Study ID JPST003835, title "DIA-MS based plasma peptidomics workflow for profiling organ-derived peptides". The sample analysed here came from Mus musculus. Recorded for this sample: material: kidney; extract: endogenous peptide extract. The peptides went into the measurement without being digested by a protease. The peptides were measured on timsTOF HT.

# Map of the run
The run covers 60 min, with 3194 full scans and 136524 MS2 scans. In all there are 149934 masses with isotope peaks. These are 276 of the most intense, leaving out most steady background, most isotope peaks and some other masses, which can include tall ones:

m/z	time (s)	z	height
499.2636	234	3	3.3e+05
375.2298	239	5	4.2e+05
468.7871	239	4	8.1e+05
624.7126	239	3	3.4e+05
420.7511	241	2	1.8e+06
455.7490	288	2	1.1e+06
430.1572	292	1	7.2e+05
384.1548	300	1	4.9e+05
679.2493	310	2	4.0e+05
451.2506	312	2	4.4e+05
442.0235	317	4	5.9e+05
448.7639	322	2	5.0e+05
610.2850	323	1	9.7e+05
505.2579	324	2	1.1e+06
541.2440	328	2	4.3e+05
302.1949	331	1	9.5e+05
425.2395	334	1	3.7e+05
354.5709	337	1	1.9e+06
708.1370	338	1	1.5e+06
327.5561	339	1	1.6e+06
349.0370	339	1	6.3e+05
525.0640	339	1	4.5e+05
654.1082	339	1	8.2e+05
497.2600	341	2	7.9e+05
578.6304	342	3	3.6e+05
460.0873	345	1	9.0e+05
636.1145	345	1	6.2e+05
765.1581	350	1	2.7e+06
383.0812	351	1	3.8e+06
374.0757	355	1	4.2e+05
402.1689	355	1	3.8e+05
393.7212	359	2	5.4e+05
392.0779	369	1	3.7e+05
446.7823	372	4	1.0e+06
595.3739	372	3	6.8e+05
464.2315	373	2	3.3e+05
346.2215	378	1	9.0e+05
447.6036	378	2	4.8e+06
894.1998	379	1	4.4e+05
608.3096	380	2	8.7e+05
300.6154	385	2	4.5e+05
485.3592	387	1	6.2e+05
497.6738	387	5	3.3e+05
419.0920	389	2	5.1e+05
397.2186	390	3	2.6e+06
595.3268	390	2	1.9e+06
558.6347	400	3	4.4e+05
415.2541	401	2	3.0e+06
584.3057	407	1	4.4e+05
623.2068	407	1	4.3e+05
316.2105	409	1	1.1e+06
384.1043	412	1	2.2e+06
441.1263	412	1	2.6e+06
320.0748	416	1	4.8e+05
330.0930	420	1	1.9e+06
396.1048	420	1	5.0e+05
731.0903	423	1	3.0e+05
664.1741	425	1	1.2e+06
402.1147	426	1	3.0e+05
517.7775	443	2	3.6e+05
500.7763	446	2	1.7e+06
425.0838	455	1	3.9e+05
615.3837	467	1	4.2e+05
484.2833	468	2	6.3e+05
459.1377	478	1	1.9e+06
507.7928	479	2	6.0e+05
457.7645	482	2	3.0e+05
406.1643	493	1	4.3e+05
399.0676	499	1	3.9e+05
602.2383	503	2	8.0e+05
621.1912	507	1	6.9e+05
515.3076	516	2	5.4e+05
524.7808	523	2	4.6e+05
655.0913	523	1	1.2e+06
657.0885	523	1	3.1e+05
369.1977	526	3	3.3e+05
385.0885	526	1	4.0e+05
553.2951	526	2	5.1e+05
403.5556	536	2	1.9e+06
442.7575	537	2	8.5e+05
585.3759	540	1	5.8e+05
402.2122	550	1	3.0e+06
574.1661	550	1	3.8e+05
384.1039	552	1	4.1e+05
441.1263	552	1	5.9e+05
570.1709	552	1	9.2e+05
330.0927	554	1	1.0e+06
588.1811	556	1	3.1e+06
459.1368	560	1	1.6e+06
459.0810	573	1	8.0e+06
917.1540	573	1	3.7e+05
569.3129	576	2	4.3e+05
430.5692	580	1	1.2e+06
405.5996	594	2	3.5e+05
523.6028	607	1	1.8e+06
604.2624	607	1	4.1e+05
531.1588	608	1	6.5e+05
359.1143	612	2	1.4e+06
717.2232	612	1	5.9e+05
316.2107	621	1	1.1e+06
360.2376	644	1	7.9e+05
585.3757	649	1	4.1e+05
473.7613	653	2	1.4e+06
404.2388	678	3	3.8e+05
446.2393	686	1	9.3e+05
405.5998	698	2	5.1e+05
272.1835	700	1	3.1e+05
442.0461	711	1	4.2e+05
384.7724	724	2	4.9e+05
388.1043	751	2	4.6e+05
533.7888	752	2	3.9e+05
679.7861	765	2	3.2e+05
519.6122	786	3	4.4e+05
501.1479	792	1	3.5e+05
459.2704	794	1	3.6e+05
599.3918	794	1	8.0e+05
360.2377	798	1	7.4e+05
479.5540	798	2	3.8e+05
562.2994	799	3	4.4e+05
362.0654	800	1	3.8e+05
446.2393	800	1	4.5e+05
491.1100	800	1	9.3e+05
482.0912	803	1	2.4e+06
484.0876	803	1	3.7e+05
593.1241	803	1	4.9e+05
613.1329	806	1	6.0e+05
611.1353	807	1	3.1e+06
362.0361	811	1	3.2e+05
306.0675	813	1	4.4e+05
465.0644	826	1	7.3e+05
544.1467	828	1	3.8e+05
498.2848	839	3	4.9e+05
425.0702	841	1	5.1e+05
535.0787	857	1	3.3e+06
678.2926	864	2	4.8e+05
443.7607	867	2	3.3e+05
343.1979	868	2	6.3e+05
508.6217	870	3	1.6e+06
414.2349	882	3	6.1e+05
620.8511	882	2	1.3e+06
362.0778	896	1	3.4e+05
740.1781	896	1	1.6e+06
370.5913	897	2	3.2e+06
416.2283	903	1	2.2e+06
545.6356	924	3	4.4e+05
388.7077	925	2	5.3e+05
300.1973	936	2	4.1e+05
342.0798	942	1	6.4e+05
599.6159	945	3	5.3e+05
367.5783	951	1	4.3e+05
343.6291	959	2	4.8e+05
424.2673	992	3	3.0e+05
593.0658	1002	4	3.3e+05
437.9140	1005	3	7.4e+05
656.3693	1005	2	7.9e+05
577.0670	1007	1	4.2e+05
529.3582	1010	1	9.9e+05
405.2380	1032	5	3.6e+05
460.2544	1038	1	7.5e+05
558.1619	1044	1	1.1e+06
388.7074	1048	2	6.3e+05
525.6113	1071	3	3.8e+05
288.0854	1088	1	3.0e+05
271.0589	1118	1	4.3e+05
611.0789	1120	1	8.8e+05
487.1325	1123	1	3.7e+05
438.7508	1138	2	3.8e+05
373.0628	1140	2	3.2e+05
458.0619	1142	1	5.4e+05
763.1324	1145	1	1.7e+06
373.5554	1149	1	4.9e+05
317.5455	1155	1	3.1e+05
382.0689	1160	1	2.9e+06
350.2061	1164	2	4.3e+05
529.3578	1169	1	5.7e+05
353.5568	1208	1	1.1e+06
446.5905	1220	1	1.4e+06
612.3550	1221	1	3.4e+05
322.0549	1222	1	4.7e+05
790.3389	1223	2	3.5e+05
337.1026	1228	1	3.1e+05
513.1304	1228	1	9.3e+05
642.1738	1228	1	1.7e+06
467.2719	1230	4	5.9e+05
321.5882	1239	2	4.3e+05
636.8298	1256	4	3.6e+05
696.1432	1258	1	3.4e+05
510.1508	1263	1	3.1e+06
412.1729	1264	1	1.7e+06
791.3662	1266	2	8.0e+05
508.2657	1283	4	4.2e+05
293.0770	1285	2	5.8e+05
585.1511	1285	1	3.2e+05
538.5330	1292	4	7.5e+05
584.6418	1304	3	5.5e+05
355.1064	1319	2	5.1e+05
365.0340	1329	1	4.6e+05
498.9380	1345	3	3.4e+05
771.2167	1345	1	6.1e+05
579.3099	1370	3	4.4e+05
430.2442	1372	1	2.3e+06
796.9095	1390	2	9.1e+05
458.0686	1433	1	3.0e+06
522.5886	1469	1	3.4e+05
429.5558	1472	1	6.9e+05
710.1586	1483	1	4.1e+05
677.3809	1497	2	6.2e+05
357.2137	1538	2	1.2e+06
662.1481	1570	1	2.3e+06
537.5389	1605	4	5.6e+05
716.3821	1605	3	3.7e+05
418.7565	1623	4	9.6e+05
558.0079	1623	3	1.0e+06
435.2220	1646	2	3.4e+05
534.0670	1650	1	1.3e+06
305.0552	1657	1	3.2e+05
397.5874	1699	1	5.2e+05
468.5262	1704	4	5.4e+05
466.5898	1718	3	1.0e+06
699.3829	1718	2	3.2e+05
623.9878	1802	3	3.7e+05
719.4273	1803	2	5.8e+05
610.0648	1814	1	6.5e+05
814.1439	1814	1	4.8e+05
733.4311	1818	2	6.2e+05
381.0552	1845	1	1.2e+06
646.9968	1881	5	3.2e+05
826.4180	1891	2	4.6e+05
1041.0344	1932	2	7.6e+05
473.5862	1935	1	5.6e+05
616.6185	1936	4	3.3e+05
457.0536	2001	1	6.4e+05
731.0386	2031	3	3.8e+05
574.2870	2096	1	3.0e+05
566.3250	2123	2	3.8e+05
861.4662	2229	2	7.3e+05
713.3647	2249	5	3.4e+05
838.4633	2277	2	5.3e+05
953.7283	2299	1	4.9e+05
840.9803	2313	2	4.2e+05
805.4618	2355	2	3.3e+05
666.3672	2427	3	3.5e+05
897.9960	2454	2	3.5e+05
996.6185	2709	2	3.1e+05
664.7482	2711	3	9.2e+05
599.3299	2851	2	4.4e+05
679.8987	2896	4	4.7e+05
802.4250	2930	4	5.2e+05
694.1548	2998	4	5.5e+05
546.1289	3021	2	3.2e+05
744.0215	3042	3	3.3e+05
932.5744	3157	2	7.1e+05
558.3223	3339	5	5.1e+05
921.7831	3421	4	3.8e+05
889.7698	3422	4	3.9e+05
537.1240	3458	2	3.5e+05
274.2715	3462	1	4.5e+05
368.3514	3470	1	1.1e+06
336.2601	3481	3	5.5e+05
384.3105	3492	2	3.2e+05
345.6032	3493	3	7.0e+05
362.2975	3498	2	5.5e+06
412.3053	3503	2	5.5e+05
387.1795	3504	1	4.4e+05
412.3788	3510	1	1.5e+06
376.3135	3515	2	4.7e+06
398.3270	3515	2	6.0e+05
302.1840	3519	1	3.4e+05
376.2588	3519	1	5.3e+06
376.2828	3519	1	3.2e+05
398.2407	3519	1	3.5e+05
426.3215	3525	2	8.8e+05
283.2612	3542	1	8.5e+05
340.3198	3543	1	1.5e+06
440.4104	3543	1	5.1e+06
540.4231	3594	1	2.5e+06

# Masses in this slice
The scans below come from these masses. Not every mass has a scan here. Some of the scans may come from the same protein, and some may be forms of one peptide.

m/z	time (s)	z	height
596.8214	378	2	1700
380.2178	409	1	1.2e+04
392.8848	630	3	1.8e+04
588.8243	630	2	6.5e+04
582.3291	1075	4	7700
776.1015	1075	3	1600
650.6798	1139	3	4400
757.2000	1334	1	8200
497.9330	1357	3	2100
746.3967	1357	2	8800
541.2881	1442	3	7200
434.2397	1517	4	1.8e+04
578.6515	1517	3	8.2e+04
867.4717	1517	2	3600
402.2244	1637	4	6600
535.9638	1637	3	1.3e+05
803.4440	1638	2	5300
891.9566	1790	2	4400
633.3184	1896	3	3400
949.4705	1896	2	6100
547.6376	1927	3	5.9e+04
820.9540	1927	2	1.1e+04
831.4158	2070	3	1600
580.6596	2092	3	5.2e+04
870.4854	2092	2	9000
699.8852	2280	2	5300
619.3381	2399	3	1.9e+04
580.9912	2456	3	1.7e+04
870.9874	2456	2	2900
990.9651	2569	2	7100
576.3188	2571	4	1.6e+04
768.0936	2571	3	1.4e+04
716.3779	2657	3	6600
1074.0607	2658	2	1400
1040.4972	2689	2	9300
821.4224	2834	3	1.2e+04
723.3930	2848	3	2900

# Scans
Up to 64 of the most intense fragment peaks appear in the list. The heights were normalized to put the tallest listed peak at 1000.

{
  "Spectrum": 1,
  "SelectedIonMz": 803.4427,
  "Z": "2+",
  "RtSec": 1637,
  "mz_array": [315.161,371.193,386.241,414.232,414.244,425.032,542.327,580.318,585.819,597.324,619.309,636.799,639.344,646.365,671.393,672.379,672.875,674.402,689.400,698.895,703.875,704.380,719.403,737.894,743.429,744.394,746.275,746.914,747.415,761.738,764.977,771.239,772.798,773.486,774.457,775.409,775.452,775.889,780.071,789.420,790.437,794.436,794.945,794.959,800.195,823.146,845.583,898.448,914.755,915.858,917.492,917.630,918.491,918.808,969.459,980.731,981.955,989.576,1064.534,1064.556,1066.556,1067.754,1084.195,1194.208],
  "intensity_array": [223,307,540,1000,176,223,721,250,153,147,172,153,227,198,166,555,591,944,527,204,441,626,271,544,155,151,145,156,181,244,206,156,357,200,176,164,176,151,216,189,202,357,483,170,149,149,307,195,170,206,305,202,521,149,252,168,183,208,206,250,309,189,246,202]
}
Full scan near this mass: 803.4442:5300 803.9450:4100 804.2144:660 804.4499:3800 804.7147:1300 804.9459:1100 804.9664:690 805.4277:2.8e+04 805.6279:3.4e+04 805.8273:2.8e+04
Annotated peaks:
m/z 674.402: y6
m/z 789.420: y7
m/z 917.492: y9
m/z 1064.556: y10
m/z 646.365: y12(2+)
m/z 703.875: y13(2+)
m/z 315.161: b3
m/z 414.232: b4
m/z 542.327: b5
m/z 689.400: b6
m/z 580.318: b11(2+)
m/z 672.379: b13(2+)
m/z 737.894: b14(2+)
m/z 671.393: b6-18
m/z 386.241: a4
m/z 794.436: precursor-18(2+)
m/z 794.945: precursor-17(2+)
m/z 672.875: b13(2+) 13C
m/z 704.380: y13(2+) 13C
First choice: AKDVKFGADARALML
Reliability: 99%
Alternatives: none
Source protein: 60 kDa heat shock protein, mitochondrial (Hspd1, P63038)

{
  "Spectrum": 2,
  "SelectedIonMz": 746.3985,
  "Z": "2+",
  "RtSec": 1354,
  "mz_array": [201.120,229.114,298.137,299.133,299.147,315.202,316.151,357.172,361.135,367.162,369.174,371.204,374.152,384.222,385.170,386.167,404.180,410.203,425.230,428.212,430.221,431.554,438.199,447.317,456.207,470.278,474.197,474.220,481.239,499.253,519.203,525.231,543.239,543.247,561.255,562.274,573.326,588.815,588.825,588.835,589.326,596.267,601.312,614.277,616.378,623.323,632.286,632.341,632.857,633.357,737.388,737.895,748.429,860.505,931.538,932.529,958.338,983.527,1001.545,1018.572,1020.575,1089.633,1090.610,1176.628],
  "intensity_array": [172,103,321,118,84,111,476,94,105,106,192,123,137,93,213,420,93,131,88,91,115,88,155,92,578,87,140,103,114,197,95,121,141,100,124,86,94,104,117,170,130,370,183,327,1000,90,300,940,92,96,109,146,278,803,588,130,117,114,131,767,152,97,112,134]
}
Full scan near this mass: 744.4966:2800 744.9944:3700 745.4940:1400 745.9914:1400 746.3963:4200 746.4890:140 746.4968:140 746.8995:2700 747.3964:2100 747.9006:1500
Annotated peaks:
m/z 616.378: y6
m/z 860.505: y8
m/z 931.538: y9
m/z 1018.572: y10
m/z 1176.628: y12
m/z 588.825: y12(2+)
m/z 632.341: y13(2+)
m/z 316.151: b3
m/z 474.220: b5
m/z 561.255: b6
m/z 632.286: b7
m/z 1001.545: y10-17
m/z 298.137: b3-18
m/z 385.170: b4-18
m/z 456.207: b5-18
m/z 543.239: b6-18
m/z 614.277: b7-18
m/z 201.120: a2
m/z 737.388: precursor-18(2+)
m/z 371.204: int GNAK
m/z 374.152: int MGNA
m/z 589.326: y12(2+) 13C
m/z 737.895: precursor-18(2+) 13C
First choice: DLSSASAIMGNAKVK
Reliability: 90%
Alternatives: none
Source protein: Beta-globin (Hbb-bs, A8DUK4)

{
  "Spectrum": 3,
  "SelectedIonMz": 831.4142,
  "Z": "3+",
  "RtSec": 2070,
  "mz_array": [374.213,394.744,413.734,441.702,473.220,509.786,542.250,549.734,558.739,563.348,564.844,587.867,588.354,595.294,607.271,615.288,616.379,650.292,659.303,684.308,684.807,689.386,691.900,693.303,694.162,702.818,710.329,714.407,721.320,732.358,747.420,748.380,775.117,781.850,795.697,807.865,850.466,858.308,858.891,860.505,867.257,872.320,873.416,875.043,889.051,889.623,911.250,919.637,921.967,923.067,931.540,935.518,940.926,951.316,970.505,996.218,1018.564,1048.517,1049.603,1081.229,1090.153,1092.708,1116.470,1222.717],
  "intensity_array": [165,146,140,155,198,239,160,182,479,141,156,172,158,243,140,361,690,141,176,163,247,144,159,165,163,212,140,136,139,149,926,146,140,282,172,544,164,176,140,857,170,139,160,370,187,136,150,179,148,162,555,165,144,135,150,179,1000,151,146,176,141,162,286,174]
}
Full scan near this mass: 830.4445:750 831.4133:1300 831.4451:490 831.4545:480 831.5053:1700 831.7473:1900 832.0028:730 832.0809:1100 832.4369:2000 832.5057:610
Against scan 2, the neutral mass is about 1000.44 Da heavier. Recurring here: scan 2's y6, y8, y9 and y10.
Annotated peaks:
m/z 616.379: y6
m/z 747.420: y7
m/z 374.213: y7(2+)
m/z 860.505: y8
m/z 931.540: y9
m/z 1018.564: y10
m/z 509.786: y10(2+)
m/z 595.294: b4
m/z 710.329: b5
m/z 1116.470: b9
m/z 558.739: b9(2+)
m/z 615.288: b10(2+)
m/z 873.416: b16(2+)
m/z 693.303: b5-17
m/z 549.734: b9-18(2+)
m/z 650.292: b11-17(2+)
m/z 807.865: b15-18(2+)
First choice: QRYFDSFGDLSSASAIMGNAKVK
Reliability: 90%
Alternatives: none
Source protein: Beta-globin (Hbb-bs, A8DUK4)

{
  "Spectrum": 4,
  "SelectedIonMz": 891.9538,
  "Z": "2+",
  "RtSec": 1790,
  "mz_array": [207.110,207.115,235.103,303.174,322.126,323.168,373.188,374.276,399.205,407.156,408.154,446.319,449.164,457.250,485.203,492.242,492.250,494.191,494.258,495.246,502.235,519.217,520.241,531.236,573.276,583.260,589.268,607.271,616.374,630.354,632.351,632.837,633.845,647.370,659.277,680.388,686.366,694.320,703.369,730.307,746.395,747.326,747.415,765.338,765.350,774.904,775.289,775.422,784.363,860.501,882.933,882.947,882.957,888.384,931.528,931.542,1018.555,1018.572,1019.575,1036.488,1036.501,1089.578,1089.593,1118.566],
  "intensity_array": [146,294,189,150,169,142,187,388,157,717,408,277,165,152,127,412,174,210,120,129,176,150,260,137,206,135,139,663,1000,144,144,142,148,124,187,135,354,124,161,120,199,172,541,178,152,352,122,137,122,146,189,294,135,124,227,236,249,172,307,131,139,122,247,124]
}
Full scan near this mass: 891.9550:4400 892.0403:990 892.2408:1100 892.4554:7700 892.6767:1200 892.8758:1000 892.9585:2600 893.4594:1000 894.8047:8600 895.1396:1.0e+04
Against scan 2, this peptide measures about 291.11 Da heavier. Shared peaks include that scan's y6, y8, y9, y10 and y13(2+). Shifted by that mass: scan 2's b3 to 607.271 (b6 here), b5 to 765.338 (b8 here).
Annotated peaks:
m/z 374.276: y3
m/z 616.374: y6
m/z 747.415: y7
m/z 860.501: y8
m/z 931.542: y9
m/z 1018.572: y10
m/z 1089.593: y11
m/z 632.351: y13(2+)
m/z 746.395: y15(2+)
m/z 774.904: y16(2+)
m/z 235.103: b2
m/z 407.156: b4
m/z 520.241: b5
m/z 607.271: b6
m/z 765.338: b8
m/z 1036.501: b11
m/z 502.235: b5-18
m/z 589.268: b6-18
m/z 747.326: b8-18
m/z 207.115: a2
m/z 492.242: a5
m/z 882.947: precursor-18(2+)
m/z 373.188: int AIMG
First choice: SFGDLSSASAIMGNAKVK
Reliability: 99%
Alternatives: none
Source protein: Beta-globin (Hbb-bs, A8DUK4)

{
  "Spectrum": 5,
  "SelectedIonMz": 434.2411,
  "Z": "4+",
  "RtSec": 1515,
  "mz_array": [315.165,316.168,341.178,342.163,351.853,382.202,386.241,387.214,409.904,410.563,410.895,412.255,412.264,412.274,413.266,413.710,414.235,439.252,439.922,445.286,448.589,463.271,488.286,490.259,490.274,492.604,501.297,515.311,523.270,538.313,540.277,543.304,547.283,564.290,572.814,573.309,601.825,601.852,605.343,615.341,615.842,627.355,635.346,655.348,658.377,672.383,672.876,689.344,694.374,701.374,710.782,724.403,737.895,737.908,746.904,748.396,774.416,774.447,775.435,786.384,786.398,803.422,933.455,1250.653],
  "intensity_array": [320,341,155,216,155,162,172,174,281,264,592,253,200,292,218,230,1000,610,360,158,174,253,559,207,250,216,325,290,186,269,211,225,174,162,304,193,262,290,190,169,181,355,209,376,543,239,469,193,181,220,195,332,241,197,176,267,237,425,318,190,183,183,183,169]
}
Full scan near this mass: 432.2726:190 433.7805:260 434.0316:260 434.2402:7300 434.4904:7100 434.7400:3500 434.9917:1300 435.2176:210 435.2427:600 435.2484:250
Compared with scan 1, this peptide measures about 128.06 Da heavier. Shared peaks include scan 1's b3, b4, b13(2+) and b14(2+).
Annotated peaks:
m/z 523.270: y10(2+)
m/z 315.165: b3
m/z 414.235: b4
m/z 387.214: b11(3+)
m/z 615.842: b12(2+)
m/z 410.895: b12(3+)
m/z 672.383: b13(2+)
m/z 448.589: b13(3+)
m/z 737.895: b14(2+)
m/z 701.374: y13-18(2+)
m/z 386.241: a4
First choice: AKDVKFGADARALMLQ
Reliability: 90%
Alternatives: none
Source protein: 60 kDa heat shock protein, mitochondrial (Hspd1, P63038)

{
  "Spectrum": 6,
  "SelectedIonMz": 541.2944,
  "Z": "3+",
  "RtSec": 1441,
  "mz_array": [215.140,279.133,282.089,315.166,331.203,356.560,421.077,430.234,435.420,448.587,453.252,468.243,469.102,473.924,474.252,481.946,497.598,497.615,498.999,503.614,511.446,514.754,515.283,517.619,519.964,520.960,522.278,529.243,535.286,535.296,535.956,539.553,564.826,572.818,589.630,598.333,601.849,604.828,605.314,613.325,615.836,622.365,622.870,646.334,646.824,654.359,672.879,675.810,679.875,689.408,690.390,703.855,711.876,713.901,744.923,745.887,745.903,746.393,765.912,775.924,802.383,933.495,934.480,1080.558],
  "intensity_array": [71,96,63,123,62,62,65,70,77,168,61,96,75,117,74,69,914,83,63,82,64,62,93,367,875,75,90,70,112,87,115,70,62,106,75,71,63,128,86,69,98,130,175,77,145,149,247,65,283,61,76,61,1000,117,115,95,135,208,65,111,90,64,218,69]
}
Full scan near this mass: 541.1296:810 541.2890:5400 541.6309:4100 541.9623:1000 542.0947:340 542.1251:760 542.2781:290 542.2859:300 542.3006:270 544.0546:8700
Compared with scan 1, this peptide measures about 15.99 Da heavier. Recurring here: that scan's b3 and b6. Moved by the same mass, divided by the ion's charge: scan 1's b14(2+) to 745.887, y6 to 690.390, y9 to 933.495, y10 to 1080.558, y12(2+) to 654.359.
Annotated peaks:
m/z 279.133: y2
m/z 690.390: y6
m/z 933.495: y9
m/z 1080.558: y10
m/z 604.828: y11(2+)
m/z 654.359: y12(2+)
m/z 711.876: y13(2+)
m/z 775.924: y14(2+)
m/z 517.619: y14(3+)
m/z 315.166: b3
m/z 689.408: b6
m/z 615.836: b12(2+)
m/z 745.887: b14(2+)
m/z 215.140: y2-64
m/z 622.365: y12-64(2+)
m/z 679.875: y13-64(2+)
m/z 519.964: precursor-64(3+)
m/z 535.296: precursor-18(3+)
m/z 622.870: y12-64(2+) 13C
First choice: AKDVKFGADARALM(ox)L
Reliability: 99%
Alternatives: none
Source protein: 60 kDa heat shock protein, mitochondrial (Hspd1, P63038)

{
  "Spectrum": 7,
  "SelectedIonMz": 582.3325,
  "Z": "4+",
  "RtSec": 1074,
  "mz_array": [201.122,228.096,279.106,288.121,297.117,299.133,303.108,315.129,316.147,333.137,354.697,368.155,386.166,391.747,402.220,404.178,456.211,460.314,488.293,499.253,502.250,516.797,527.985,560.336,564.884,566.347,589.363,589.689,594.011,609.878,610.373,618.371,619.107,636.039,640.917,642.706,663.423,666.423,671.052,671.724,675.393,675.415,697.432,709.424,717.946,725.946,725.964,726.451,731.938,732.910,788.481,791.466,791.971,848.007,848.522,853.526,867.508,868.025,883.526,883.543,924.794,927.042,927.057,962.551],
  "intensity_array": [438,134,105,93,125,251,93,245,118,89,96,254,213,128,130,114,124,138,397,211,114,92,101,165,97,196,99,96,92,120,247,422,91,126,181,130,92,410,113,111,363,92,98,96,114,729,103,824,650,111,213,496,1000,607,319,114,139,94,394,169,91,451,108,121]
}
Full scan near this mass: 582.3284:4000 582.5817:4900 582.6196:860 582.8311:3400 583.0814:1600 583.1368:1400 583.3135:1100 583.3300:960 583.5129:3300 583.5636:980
Annotated peaks:
m/z 460.314: y4
m/z 391.747: y7(2+)
m/z 853.526: y8
m/z 697.432: y13(2+)
m/z 725.946: y14(2+)
m/z 791.466: y15(2+)
m/z 527.985: y15(3+)
m/z 848.007: y16(2+)
m/z 883.526: y17(2+)
m/z 927.042: y18(2+)
m/z 618.371: y18(3+)
m/z 962.551: y19(2+)
m/z 671.052: y20(3+)
m/z 316.147: b3
m/z 456.211: b5-18
m/z 201.122: a2
m/z 726.451: y14(2+) 13C
First choice: DLSSASAIMGNAKVKAHGKKVIT
Reliability: 99%
Alternatives: none
Source protein: Beta-globin (Hbb-bs, A8DUK4)

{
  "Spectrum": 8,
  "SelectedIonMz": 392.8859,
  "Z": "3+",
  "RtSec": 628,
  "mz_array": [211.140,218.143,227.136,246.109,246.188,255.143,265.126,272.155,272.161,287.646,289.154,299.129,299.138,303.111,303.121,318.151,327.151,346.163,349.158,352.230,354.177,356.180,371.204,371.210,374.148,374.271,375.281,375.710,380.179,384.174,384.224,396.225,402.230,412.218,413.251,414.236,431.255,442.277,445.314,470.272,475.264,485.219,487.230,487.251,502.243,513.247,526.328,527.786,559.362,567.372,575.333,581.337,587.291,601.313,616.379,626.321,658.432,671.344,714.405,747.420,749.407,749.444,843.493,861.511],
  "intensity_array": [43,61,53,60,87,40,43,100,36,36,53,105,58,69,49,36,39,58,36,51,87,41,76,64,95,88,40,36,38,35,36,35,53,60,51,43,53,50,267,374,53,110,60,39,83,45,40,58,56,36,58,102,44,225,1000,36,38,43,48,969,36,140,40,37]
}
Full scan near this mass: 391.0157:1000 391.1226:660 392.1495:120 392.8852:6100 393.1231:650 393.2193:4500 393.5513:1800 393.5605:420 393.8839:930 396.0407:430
Annotated peaks:
m/z 445.314: y4
m/z 559.362: y5
m/z 616.379: y6
m/z 747.420: y7
m/z 246.109: b3
m/z 299.138: b4-18
m/z 412.218: b5-18
m/z 272.161: int SAI
m/z 303.111: int MGN
m/z 371.204: int GNAK
m/z 374.148: int MGNA
m/z 413.251: int NAKV
First choice: SASAIMGNAKVK
Reliability: 99%
Alternatives: none
Source protein: Beta-globin (Hbb-bs, A8DUK4)

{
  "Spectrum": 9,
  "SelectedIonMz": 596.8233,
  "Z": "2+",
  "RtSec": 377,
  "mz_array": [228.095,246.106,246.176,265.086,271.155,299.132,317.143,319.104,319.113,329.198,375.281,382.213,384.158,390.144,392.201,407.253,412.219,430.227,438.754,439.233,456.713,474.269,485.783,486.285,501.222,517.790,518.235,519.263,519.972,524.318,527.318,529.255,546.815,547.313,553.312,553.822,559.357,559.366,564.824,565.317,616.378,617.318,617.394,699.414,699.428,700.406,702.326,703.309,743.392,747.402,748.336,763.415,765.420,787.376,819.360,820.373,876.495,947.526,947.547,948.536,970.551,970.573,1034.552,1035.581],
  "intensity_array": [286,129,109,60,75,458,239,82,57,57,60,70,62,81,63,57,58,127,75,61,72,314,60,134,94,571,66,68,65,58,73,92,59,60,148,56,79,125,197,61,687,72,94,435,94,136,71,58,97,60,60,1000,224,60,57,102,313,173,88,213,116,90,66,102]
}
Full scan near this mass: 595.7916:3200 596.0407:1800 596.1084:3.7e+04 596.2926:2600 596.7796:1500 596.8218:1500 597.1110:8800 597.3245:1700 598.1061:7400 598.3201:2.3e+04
Relative to scan 8, the neutral mass is about 16.00 Da heavier. Recurring here: scan 8's b3, y5 and y6. Shifted by that mass: that scan's y7 to 763.415.
Annotated peaks:
m/z 559.357: y5
m/z 616.378: y6
m/z 763.415: y7
m/z 382.213: y7(2+)
m/z 876.495: y8
m/z 438.754: y8(2+)
m/z 947.526: y9
m/z 474.269: y9(2+)
m/z 1034.552: y10
m/z 517.790: y10(2+)
m/z 553.312: y11(2+)
m/z 246.106: b3
m/z 317.143: b4
m/z 430.227: b5
m/z 748.336: b8
m/z 819.360: b9
m/z 699.414: y7-64
m/z 970.573: y10-64
m/z 485.783: y10-64(2+)
m/z 228.095: b3-18
m/z 299.132: b4-18
m/z 412.219: b5-18
m/z 564.824: precursor-64(2+)
m/z 319.104: int M(ox)GN
m/z 390.144: int M(ox)GNA
First choice: SASAIM(ox)GNAKVK
Reliability: 99%
Alternatives: none
Source protein: Beta-globin (Hbb-bs, A8DUK4)

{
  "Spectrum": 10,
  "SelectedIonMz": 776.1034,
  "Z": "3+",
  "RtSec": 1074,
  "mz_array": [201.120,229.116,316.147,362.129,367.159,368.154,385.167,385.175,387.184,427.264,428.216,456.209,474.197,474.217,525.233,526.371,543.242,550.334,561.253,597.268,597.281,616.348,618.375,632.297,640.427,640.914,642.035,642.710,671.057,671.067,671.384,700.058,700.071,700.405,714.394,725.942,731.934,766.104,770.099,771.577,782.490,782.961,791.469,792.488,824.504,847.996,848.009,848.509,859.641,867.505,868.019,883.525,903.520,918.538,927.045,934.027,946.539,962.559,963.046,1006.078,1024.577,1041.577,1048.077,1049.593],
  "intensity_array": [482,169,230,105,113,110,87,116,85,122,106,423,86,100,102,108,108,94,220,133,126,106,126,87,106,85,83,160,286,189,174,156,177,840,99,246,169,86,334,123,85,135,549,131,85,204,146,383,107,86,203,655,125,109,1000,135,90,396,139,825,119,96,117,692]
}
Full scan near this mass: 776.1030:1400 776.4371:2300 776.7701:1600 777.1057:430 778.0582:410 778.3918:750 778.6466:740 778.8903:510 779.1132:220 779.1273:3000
Same neutral mass as scan 7, at another charge and at about the same time. Shared peaks include scan 7's b3, y14(2+), y15(2+), y16(2+), y17(2+), y18(2+), y19(2+) and y20(3+).
Annotated peaks:
m/z 782.490: y7
m/z 427.264: y8(2+)
m/z 725.942: y14(2+)
m/z 791.469: y15(2+)
m/z 848.009: y16(2+)
m/z 883.525: y17(2+)
m/z 927.045: y18(2+)
m/z 962.559: y19(2+)
m/z 1006.078: y20(2+)
m/z 671.057: y20(3+)
m/z 1049.593: y21(2+)
m/z 229.116: b2
m/z 316.147: b3
m/z 474.217: b5
m/z 561.253: b6
m/z 632.297: b7
m/z 782.961: y15-17(2+)
m/z 918.538: y18-17(2+)
m/z 385.175: b4-18
m/z 456.209: b5-18
m/z 543.242: b6-18
m/z 201.120: a2
m/z 770.099: precursor-18(3+)
First choice: DLSSASAIMGNAKVKAHGKKVIT
Reliability: 90%
Alternatives: none
Source protein: Beta-globin (Hbb-bs, A8DUK4)

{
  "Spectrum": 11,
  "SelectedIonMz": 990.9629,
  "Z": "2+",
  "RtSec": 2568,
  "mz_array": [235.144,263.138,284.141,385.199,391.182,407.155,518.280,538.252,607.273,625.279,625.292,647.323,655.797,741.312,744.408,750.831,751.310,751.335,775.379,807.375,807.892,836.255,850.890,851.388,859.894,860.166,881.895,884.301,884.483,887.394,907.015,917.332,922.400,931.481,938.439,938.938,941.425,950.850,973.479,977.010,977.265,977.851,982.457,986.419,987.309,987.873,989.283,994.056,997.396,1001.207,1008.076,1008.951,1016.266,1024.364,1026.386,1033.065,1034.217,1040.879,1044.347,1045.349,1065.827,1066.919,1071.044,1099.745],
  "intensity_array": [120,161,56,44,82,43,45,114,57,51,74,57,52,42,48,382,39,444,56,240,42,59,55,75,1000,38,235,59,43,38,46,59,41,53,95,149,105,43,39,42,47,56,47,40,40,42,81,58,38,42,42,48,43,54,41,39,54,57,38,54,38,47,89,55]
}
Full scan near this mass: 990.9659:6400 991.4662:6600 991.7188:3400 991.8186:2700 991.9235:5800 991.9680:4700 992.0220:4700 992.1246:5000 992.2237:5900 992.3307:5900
Annotated peaks:
m/z 391.182: y4
m/z 538.252: y5
m/z 625.279: y6
m/z 859.894: y14(2+)
m/z 941.425: y15(2+)
m/z 263.138: b2
m/z 647.323: b5
m/z 775.379: b6
m/z 931.481: b7
m/z 881.895: b14(2+)
m/z 938.439: b15(2+)
m/z 607.273: y6-18
m/z 850.890: y14-18(2+)
m/z 851.388: y14-17(2+)
m/z 235.144: a2
m/z 982.457: precursor-17(2+)
m/z 284.141: int PW
m/z 407.155: int DSFG
m/z 938.938: b15(2+) 13C
First choice: VYPWTQRYFDSFGDLS
Reliability: 99%
Alternatives: none
Source protein: Beta-globin (Hbb-bs, A8DUK4) (or a close relative)

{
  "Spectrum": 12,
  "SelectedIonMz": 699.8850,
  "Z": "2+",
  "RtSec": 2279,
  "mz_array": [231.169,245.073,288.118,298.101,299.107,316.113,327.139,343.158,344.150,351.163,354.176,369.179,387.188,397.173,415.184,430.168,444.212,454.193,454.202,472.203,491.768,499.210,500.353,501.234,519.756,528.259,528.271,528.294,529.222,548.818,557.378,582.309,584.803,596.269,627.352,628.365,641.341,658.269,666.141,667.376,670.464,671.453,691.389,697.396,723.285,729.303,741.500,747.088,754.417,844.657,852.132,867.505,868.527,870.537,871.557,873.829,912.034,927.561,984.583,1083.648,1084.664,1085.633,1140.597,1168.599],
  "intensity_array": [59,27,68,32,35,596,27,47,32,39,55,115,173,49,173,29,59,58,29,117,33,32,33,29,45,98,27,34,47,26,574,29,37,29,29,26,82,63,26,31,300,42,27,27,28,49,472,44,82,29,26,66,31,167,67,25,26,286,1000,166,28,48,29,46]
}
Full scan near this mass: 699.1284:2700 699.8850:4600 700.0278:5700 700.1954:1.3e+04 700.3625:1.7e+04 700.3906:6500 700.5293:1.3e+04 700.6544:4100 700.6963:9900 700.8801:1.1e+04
Annotated peaks:
m/z 231.169: y2
m/z 500.353: y4
m/z 557.378: y5
m/z 670.464: y6
m/z 741.500: y7
m/z 870.537: y8
m/z 927.561: y9
m/z 984.583: y10
m/z 1083.648: y11
m/z 316.113: b3
m/z 415.184: b4
m/z 472.203: b5
m/z 529.222: b6
m/z 658.269: b7
m/z 729.303: b8
m/z 528.259: b11(2+)
m/z 1168.599: b12
m/z 584.803: b12(2+)
m/z 641.341: b13(2+)
m/z 298.101: b3-18
m/z 397.173: b4-18
m/z 454.193: b5-18
m/z 519.756: b11-17(2+)
m/z 288.118: a3
m/z 387.188: a4
m/z 1140.597: a12
m/z 343.158: int EVGG
First choice: ADEVGGEALGRLLV
Reliability: 99%
Alternatives: none
Source protein: Beta-globin (Hbb-bs, A8DUK4)

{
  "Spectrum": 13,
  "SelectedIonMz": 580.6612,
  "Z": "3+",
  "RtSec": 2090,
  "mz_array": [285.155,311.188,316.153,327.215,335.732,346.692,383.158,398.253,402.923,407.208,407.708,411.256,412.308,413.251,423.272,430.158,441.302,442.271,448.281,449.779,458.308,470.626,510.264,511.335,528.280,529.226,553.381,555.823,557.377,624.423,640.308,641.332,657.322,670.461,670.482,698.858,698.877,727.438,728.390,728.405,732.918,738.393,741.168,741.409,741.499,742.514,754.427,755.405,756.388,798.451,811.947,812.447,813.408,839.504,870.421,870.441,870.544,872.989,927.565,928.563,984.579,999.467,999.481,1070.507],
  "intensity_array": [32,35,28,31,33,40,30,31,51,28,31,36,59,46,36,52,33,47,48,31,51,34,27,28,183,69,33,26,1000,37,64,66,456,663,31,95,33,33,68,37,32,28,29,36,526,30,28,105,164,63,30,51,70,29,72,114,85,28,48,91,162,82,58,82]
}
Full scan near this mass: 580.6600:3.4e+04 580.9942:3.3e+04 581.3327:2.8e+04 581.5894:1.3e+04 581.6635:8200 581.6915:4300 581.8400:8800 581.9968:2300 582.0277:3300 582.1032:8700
Compared with scan 12, this peptide measures about 341.21 Da heavier. Recurring here: scan 12's y5, y6, y7, y8, y9 and y10. Shifted by that mass: that scan's b3 to 657.322 (b6 here), b4 to 756.388 (b7 here), b5 to 813.408 (b8 here), b6 to 870.441 (b9 here), b7 to 999.481 (b10 here).
Annotated peaks:
m/z 557.377: y5
m/z 670.461: y6
m/z 335.732: y6(2+)
m/z 741.499: y7
m/z 870.544: y8
m/z 927.565: y9
m/z 984.579: y10
m/z 413.251: b4
m/z 528.280: b5
m/z 657.322: b6
m/z 756.388: b7
m/z 813.408: b8
m/z 407.208: b8(2+)
m/z 870.441: b9
m/z 999.481: b10
m/z 1070.507: b11
m/z 698.858: b14(2+)
m/z 755.405: b15(2+)
m/z 811.947: b16(2+)
m/z 327.215: y6-17(2+)
m/z 510.264: b5-18
m/z 728.390: a7
m/z 285.155: int VNA
m/z 398.253: int ALGR
m/z 430.158: int NADE
m/z 812.447: b16(2+) 13C
First choice: KVNADEVGGEALGRLLV
Reliability: 99%
Alternatives: none
Source protein: Beta-globin (Hbb-bs, A8DUK4)

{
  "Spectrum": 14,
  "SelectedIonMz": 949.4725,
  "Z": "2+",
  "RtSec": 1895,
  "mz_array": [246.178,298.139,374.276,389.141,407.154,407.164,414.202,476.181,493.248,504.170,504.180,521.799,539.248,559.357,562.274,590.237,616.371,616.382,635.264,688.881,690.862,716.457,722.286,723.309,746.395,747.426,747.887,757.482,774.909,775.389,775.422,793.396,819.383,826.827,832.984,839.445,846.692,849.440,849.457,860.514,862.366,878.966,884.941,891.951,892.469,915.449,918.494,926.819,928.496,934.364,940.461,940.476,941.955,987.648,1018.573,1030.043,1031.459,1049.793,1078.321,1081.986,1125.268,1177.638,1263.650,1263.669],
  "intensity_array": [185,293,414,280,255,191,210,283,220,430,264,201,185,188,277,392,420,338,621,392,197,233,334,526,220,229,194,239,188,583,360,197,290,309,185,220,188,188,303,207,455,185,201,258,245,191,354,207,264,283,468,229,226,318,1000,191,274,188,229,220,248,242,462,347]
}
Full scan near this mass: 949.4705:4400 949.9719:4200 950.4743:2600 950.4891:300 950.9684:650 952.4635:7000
Relative to scan 4, this peptide measures about 115.04 Da heavier. Shared peaks include that scan's y3, y6, y7, y8, y10, y15(2+) and y16(2+). Moved by the same mass: that scan's b5 to 635.264 (b6 here).
Annotated peaks:
m/z 246.178: y2
m/z 374.276: y3
m/z 559.357: y5
m/z 616.382: y6
m/z 747.426: y7
m/z 860.514: y8
m/z 1018.573: y10
m/z 1263.669: y13
m/z 688.881: y14(2+)
m/z 746.395: y15(2+)
m/z 774.909: y16(2+)
m/z 891.951: y18(2+)
m/z 407.154: b4
m/z 635.264: b6
m/z 722.286: b7
m/z 839.445: y17-18(2+)
m/z 389.141: b4-18
m/z 504.170: b5-18
m/z 862.366: b9-18
m/z 940.461: precursor-18(2+)
First choice: DSFGDLSSASAIMGNAKVK
Reliability: 99%
Alternatives: none
Source protein: Beta-globin (Hbb-bs, A8DUK4)

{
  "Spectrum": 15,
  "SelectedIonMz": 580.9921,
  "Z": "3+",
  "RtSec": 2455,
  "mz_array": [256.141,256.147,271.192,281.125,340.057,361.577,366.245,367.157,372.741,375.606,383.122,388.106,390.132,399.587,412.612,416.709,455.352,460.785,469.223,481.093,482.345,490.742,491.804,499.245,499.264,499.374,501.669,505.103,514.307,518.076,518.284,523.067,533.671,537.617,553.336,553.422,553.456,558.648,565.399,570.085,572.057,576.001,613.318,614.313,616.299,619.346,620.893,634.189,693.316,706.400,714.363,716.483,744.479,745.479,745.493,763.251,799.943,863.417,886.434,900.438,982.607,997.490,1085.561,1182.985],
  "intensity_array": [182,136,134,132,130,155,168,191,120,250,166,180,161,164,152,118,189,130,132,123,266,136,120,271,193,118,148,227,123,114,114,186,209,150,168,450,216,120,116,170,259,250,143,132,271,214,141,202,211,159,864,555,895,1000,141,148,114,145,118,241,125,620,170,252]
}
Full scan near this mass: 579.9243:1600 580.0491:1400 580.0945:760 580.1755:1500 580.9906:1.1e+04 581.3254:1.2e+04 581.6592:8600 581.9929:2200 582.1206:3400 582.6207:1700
Annotated peaks:
m/z 613.318: y4
m/z 714.363: y5
m/z 900.438: y6
m/z 997.490: y7
m/z 499.245: y7(2+)
m/z 482.345: b4
m/z 744.479: b6
m/z 372.741: b6(2+)
m/z 514.307: b8(2+)
m/z 490.742: y7-17(2+)
m/z 366.245: b3-17
m/z 716.483: a6
First choice: RLLVVYPWTQRYF
Reliability: 90%
Alternatives: none
Source protein: Beta-globin (Hbb-bs, A8DUK4) (or a close relative)

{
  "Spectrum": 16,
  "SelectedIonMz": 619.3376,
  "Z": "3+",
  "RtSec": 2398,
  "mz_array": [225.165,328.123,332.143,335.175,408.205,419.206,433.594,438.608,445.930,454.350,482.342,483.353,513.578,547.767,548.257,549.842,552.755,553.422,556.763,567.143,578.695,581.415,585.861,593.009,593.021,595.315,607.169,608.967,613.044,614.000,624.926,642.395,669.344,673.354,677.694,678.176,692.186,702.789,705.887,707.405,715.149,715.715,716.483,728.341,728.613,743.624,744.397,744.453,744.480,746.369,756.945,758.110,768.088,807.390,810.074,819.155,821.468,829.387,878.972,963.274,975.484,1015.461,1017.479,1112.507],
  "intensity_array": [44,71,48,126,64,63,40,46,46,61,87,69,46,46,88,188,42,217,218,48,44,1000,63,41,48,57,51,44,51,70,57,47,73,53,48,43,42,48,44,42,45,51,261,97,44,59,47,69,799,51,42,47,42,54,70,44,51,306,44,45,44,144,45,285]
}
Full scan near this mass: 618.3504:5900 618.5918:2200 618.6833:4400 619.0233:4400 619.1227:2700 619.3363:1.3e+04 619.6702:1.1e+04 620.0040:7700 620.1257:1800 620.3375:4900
Against scan 15, this peptide measures about 115.04 Da heavier. Shared peaks include that scan's b4 and b6. Shifted by that mass, divided by the ion's charge: scan 15's y4 to 728.341 (y5 here), y5 to 829.387 (y6 here), y6 to 1015.461 (y7 here), y7 to 1112.507 (y8 here), y7(2+) to 556.763 (y8(2+) here).
Annotated peaks:
m/z 728.341: y5
m/z 829.387: y6
m/z 1015.461: y7
m/z 1112.507: y8
m/z 556.763: y8(2+)
m/z 482.342: b4
m/z 581.415: b5
m/z 744.480: b6
m/z 547.767: y8-18(2+)
m/z 548.257: y8-17(2+)
m/z 454.350: a4
m/z 553.422: a5
m/z 716.483: a6
m/z 669.344: int PWTQR
First choice: RLLVVYPWTQRYFD
Reliability: 90%
Alternatives: none
Source protein: Beta-globin (Hbb-bs, A8DUK4) (or a close relative)

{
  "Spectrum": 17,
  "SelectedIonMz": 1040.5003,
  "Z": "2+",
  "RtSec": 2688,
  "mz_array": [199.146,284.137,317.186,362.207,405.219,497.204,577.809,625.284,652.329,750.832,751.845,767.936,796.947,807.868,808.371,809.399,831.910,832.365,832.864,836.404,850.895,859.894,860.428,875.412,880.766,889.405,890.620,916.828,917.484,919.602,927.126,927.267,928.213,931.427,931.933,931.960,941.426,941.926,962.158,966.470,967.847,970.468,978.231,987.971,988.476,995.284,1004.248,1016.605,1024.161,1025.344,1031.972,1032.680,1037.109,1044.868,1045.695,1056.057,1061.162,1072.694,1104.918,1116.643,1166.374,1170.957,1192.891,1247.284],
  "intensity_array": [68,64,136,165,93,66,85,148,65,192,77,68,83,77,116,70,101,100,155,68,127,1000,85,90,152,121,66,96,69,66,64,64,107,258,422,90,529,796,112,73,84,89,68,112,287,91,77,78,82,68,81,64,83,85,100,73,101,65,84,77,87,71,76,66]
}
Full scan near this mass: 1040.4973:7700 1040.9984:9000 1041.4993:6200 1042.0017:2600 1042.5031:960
Against scan 11, this peptide measures about 99.07 Da heavier. The peaks in common include scan 11's y6, y14(2+) and y15(2+). Moved by the same mass, divided by the ion's charge: that scan's b2 to 362.207 (b3 here), b14(2+) to 931.427 (b15(2+) here), b15(2+) to 987.971 (b16(2+) here).
Annotated peaks:
m/z 625.284: y6
m/z 859.894: y14(2+)
m/z 941.426: y15(2+)
m/z 199.146: b2
m/z 362.207: b3
m/z 931.427: b15(2+)
m/z 987.971: b16(2+)
m/z 850.895: y14-18(2+)
m/z 836.404: b13-18(2+)
m/z 1031.972: precursor-17(2+)
m/z 497.204: int FDSF
m/z 931.933: b15(2+) 13C
m/z 941.926: y15(2+) 13C
First choice: VVYPWTQRYFDSFGDLS
Reliability: 85%
Alternatives: anything else (15%)
Source protein: Beta-globin (Hbb-bs, A8DUK4) (or a close relative)

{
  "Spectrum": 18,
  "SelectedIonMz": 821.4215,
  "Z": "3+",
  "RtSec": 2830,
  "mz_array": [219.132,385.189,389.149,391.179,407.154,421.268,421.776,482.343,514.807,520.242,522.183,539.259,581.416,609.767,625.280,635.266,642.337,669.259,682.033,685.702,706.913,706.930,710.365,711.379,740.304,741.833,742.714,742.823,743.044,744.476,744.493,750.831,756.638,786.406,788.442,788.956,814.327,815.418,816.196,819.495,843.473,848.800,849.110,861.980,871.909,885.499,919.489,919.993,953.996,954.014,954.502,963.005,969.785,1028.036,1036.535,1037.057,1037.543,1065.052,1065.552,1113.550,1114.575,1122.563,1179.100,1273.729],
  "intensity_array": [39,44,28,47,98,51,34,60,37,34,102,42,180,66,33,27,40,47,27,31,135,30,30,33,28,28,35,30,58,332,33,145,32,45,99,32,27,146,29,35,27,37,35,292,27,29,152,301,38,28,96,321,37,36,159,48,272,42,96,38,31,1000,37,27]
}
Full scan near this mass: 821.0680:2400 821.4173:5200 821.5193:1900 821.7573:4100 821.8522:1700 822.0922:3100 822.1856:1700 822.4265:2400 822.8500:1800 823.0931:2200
Relative to scan 17, this peptide measures about 382.26 Da heavier. The peaks in common include scan 17's y6. Shifted by that mass, divided by the ion's charge: scan 17's b2 to 581.416 (b5 here), b3 to 744.476 (b6 here), b15(2+) to 1122.563 (b18(2+) here), b16(2+) to 1179.100 (b19(2+) here).
Annotated peaks:
m/z 219.132: y2
m/z 391.179: y4
m/z 625.280: y6
m/z 740.304: y7
m/z 482.343: b4
m/z 581.416: b5
m/z 744.476: b6
m/z 421.268: b7(2+)
m/z 706.913: b11(2+)
m/z 788.442: b12(2+)
m/z 861.980: b13(2+)
m/z 919.489: b14(2+)
m/z 963.005: b15(2+)
m/z 1036.535: b16(2+)
m/z 1065.052: b17(2+)
m/z 1122.563: b18(2+)
m/z 1179.100: b19(2+)
m/z 520.242: y5-18
m/z 953.996: b15-18(2+)
m/z 954.502: b15-17(2+)
m/z 1028.036: b16-17(2+)
m/z 1113.550: b18-18(2+)
m/z 815.418: precursor-18(3+)
m/z 385.189: int PWT
m/z 407.154: int DSFG
m/z 919.993: b14(2+) 13C
m/z 1065.552: b17(2+) 13C
First choice: RLLVVYPWTQRYFDSFGDLS
Reliability: 99%
Alternatives: none
Source protein: Beta-globin (Hbb-bs, A8DUK4) (or a close relative)

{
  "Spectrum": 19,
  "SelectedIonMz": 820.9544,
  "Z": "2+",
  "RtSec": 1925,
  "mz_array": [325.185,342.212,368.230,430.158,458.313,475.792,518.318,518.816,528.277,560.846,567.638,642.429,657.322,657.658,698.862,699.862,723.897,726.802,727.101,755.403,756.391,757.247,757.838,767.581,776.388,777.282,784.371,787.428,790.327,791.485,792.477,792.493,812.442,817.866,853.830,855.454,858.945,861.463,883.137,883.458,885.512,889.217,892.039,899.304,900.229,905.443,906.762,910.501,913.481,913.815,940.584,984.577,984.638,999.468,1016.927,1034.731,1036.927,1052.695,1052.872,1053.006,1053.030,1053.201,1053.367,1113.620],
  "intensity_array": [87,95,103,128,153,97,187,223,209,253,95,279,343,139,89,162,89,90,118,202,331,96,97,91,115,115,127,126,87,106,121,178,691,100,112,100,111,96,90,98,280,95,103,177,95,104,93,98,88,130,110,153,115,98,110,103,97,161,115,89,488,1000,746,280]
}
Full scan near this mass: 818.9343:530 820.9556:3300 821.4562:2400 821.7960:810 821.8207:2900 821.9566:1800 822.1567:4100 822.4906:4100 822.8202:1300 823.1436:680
Compared with scan 13, the neutral mass is about 99.07 Da lighter. Recurring here: that scan's b5, b6, b7, b10, b14(2+) and b15(2+). Moved by the same mass: scan 13's y5 to 458.313 (y4 here), y7 to 642.429 (y6 here), y10 to 885.512 (y9 here).
Annotated peaks:
m/z 458.313: y4
m/z 642.429: y6
m/z 885.512: y9
m/z 984.577: y10
m/z 1113.620: y11
m/z 342.212: b3
m/z 528.277: b5
m/z 657.322: b6
m/z 756.391: b7
m/z 999.468: b10
m/z 698.862: b14(2+)
m/z 755.403: b15(2+)
m/z 325.185: b3-17
m/z 812.442: precursor-17(2+)
m/z 430.158: int NADE
First choice: KVNADEVGGEALGRLL
Reliability: 99%
Alternatives: none
Source protein: Beta-globin (Hbb-bs, A8DUK4)

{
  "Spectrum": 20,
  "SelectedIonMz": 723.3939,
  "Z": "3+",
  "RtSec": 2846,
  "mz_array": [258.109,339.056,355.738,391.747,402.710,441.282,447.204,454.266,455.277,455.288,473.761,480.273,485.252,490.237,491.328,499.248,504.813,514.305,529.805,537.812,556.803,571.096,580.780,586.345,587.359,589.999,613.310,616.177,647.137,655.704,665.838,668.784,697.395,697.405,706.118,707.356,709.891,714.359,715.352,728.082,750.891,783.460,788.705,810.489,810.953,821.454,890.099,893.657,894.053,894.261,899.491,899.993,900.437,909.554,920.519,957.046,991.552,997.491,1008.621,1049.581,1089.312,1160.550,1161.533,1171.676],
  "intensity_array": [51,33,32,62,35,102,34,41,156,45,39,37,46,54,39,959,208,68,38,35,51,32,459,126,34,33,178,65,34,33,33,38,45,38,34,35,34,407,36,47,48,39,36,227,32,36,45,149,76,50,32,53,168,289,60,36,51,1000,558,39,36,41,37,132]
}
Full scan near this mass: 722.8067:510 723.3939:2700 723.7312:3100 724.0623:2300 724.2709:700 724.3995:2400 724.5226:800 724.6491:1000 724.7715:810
Compared with scan 15, this peptide measures about 427.21 Da heavier. The peaks in common include that scan's y4, y5, y6, y7 and y7(2+). Moved by the same mass, divided by the ion's charge: that scan's b4 to 909.554 (b9 here), b6 to 1171.676 (b11 here), b6(2+) to 586.345 (b11(2+) here).
Annotated peaks:
m/z 485.252: y3
m/z 613.310: y4
m/z 714.359: y5
m/z 900.437: y6
m/z 997.491: y7
m/z 499.248: y7(2+)
m/z 1160.550: y8
m/z 580.780: y8(2+)
m/z 899.491: y14(2+)
m/z 991.552: y16(2+)
m/z 258.109: b3
m/z 697.395: b7
m/z 810.489: b8
m/z 909.554: b9
m/z 455.277: b9(2+)
m/z 1008.621: b10
m/z 504.813: b10(2+)
m/z 1171.676: b11
m/z 586.345: b11(2+)
m/z 920.519: b16(2+)
m/z 490.237: y7-18(2+)
m/z 447.204: int YPW
m/z 899.993: y14(2+) 13C
First choice: GEALGRLLVVYPWTQRYF
Reliability: 99%
Alternatives: none
Source protein: Beta-globin (Hbb-bs, A8DUK4) (or a close relative)

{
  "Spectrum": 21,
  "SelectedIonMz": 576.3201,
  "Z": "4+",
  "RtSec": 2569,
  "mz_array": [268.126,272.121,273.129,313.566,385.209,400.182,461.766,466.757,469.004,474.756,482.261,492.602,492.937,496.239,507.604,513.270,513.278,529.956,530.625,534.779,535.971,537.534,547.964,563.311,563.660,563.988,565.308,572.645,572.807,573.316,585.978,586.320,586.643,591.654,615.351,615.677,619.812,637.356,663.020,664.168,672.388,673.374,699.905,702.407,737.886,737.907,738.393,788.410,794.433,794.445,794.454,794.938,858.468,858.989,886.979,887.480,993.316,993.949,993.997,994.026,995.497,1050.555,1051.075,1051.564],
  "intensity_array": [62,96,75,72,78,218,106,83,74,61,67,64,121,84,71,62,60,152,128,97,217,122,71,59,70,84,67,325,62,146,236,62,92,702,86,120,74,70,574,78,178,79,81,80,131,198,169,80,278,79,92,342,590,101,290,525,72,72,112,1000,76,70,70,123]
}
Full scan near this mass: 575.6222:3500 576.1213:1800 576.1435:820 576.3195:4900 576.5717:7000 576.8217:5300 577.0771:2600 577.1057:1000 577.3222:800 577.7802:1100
Annotated peaks:
m/z 672.388: b13(2+)
m/z 737.886: b14(2+)
m/z 794.433: b15(2+)
m/z 529.956: b15(3+)
m/z 858.468: b16(2+)
m/z 572.645: b16(3+)
m/z 886.979: b17(2+)
m/z 591.654: b17(3+)
m/z 994.026: b19(2+)
m/z 663.020: b19(3+)
m/z 1050.555: b20(2+)
m/z 385.209: int GVDL
m/z 400.182: int QGVD
m/z 738.393: b14(2+) 13C
m/z 794.938: b15(2+) 13C
m/z 887.480: b17(2+) 13C
First choice: AKDVKFGADARALMLQGVDLLA
Reliability: 90%
Alternatives: none
Source protein: 60 kDa heat shock protein, mitochondrial (Hspd1, P63038)

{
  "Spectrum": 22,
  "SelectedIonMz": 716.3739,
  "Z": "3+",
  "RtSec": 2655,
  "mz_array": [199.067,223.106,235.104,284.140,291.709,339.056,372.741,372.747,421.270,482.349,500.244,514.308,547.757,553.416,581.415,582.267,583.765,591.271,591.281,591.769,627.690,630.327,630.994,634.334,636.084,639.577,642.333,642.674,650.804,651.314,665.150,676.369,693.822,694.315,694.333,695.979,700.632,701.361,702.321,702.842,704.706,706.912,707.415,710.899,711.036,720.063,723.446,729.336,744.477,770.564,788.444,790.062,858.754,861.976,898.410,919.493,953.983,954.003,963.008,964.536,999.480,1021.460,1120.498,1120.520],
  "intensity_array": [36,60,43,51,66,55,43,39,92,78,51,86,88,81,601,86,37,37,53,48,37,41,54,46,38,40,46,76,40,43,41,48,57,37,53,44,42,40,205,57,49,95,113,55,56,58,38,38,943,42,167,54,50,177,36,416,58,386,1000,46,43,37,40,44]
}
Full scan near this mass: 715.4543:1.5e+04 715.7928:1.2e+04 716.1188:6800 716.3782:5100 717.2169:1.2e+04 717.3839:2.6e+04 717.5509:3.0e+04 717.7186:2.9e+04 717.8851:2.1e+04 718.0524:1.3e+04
Against scan 16, the neutral mass is about 291.11 Da heavier. The peaks in common include that scan's b4, b5 and b6. Moved by the same mass, divided by the ion's charge: scan 16's y6 to 1120.498 (y9 here), y8(2+) to 702.321 (y11(2+) here).
Annotated peaks:
m/z 223.106: y2
m/z 1120.498: y9
m/z 702.321: y11(2+)
m/z 482.349: b4
m/z 581.415: b5
m/z 744.477: b6
m/z 372.741: b6(2+)
m/z 421.270: b7(2+)
m/z 514.308: b8(2+)
m/z 706.912: b11(2+)
m/z 788.444: b12(2+)
m/z 861.976: b13(2+)
m/z 919.493: b14(2+)
m/z 963.008: b15(2+)
m/z 954.003: b15-18(2+)
m/z 553.416: a5
m/z 284.140: int PW
m/z 582.267: int RYFD
m/z 707.415: b11(2+) 13C
First choice: RLLVVYPWTQRYFDSFG
Reliability: 99%
Alternatives: none
Source protein: Beta-globin (Hbb-bs, A8DUK4) (or a close relative)

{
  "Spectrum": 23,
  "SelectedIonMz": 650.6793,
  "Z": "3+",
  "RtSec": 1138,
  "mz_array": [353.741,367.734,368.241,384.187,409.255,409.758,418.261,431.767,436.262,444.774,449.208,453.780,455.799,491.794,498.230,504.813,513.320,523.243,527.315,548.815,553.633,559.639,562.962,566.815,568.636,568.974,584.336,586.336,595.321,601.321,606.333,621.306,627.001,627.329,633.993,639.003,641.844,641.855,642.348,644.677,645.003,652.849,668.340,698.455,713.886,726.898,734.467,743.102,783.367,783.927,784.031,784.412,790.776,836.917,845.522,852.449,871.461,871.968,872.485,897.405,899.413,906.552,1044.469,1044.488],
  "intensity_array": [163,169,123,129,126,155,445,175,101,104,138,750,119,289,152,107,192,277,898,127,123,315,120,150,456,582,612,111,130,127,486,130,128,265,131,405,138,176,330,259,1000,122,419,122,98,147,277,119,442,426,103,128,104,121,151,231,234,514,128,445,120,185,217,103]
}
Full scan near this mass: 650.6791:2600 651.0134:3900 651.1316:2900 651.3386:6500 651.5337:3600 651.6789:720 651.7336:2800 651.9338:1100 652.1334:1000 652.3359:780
Annotated peaks:
m/z 384.187: y3
m/z 498.230: y4
m/z 668.340: y6
m/z 783.367: y7
m/z 897.405: y8
m/z 449.208: y8(2+)
m/z 1044.469: y9
m/z 871.461: y16(2+)
m/z 627.001: y17(3+)
m/z 734.467: b7
m/z 367.734: b7(2+)
m/z 418.261: b8(2+)
m/z 906.552: b9
m/z 453.780: b9(2+)
m/z 527.315: b10(2+)
m/z 584.336: b11(2+)
m/z 641.844: b12(2+)
m/z 726.898: b14(2+)
m/z 783.927: b15(2+)
m/z 852.449: b16(2+)
m/z 409.255: b8-18(2+)
m/z 444.774: b9-18(2+)
m/z 644.677: precursor-18(3+)
m/z 645.003: precursor-17(3+)
First choice: AHGKKVITAFNDGLNHLD
Reliability: 99%
Alternatives: none
Source protein: Beta-globin (Hbb-bs, A8DUK4)

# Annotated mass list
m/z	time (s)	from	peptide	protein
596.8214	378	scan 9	SASAIM(ox)GNAKVK	Hbb-bs
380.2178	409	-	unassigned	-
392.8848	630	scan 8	SASAIMGNAKVK	Hbb-bs
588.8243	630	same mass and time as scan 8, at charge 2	SASAIMGNAKVK	Hbb-bs
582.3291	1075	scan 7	DLSSASAIMGNAKVKAHGKKVIT	Hbb-bs
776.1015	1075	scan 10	DLSSASAIMGNAKVKAHGKKVIT	Hbb-bs
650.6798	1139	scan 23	AHGKKVITAFNDGLNHLD	Hbb-bs
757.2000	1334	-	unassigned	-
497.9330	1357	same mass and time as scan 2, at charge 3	DLSSASAIMGNAKVK	Hbb-bs
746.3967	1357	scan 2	DLSSASAIMGNAKVK	Hbb-bs
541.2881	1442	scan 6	AKDVKFGADARALM(ox)L	Hspd1
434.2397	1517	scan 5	AKDVKFGADARALMLQ	Hspd1
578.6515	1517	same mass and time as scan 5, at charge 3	AKDVKFGADARALMLQ	Hspd1
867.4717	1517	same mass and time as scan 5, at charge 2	AKDVKFGADARALMLQ	Hspd1
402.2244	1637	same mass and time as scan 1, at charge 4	AKDVKFGADARALML	Hspd1
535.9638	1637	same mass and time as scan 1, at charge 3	AKDVKFGADARALML	Hspd1
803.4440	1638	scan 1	AKDVKFGADARALML	Hspd1
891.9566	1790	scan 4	SFGDLSSASAIMGNAKVK	Hbb-bs
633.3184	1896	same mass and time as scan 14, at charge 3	DSFGDLSSASAIMGNAKVK	Hbb-bs
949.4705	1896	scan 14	DSFGDLSSASAIMGNAKVK	Hbb-bs
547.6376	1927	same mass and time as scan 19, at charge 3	KVNADEVGGEALGRLL	Hbb-bs
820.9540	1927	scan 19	KVNADEVGGEALGRLL	Hbb-bs
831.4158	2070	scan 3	QRYFDSFGDLSSASAIMGNAKVK	Hbb-bs
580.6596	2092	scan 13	KVNADEVGGEALGRLLV	Hbb-bs
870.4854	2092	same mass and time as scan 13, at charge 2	KVNADEVGGEALGRLLV	Hbb-bs
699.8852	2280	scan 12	ADEVGGEALGRLLV	Hbb-bs
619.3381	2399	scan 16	RLLVVYPWTQRYFD	Hbb-bs (or a close relative)
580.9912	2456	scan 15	RLLVVYPWTQRYF	Hbb-bs (or a close relative)
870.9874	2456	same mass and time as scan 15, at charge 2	RLLVVYPWTQRYF	Hbb-bs (or a close relative)
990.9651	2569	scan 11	VYPWTQRYFDSFGDLS	Hbb-bs (or a close relative)
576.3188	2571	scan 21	AKDVKFGADARALMLQGVDLLA	Hspd1
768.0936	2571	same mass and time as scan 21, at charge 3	AKDVKFGADARALMLQGVDLLA	Hspd1
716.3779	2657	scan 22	RLLVVYPWTQRYFDSFG	Hbb-bs (or a close relative)
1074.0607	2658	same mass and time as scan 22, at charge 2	RLLVVYPWTQRYFDSFG	Hbb-bs (or a close relative)
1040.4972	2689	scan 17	VVYPWTQRYFDSFGDLS	Hbb-bs (or a close relative)
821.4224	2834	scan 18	RLLVVYPWTQRYFDSFGDLS	Hbb-bs (or a close relative)
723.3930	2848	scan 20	GEALGRLLVVYPWTQRYF	Hbb-bs (or a close relative)

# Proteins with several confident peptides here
- Scans 1, 5, 6 and 21: 3 peptides of 60 kDa heat shock protein, mitochondrial (Hspd1, P63038). These scans cover residues 27-48 of its 573 residues.
- Scans 2, 3, 4, 7, 8, 9, 10, 11, 12, 13, 14, 15, 16, 17, 18, 19, 20, 22 and 23: 17 peptides of Beta-globin (Hbb-bs, A8DUK4). These scans cover residues 18-80 of its 147 residues. 7 of the peptides could also come from a close relative.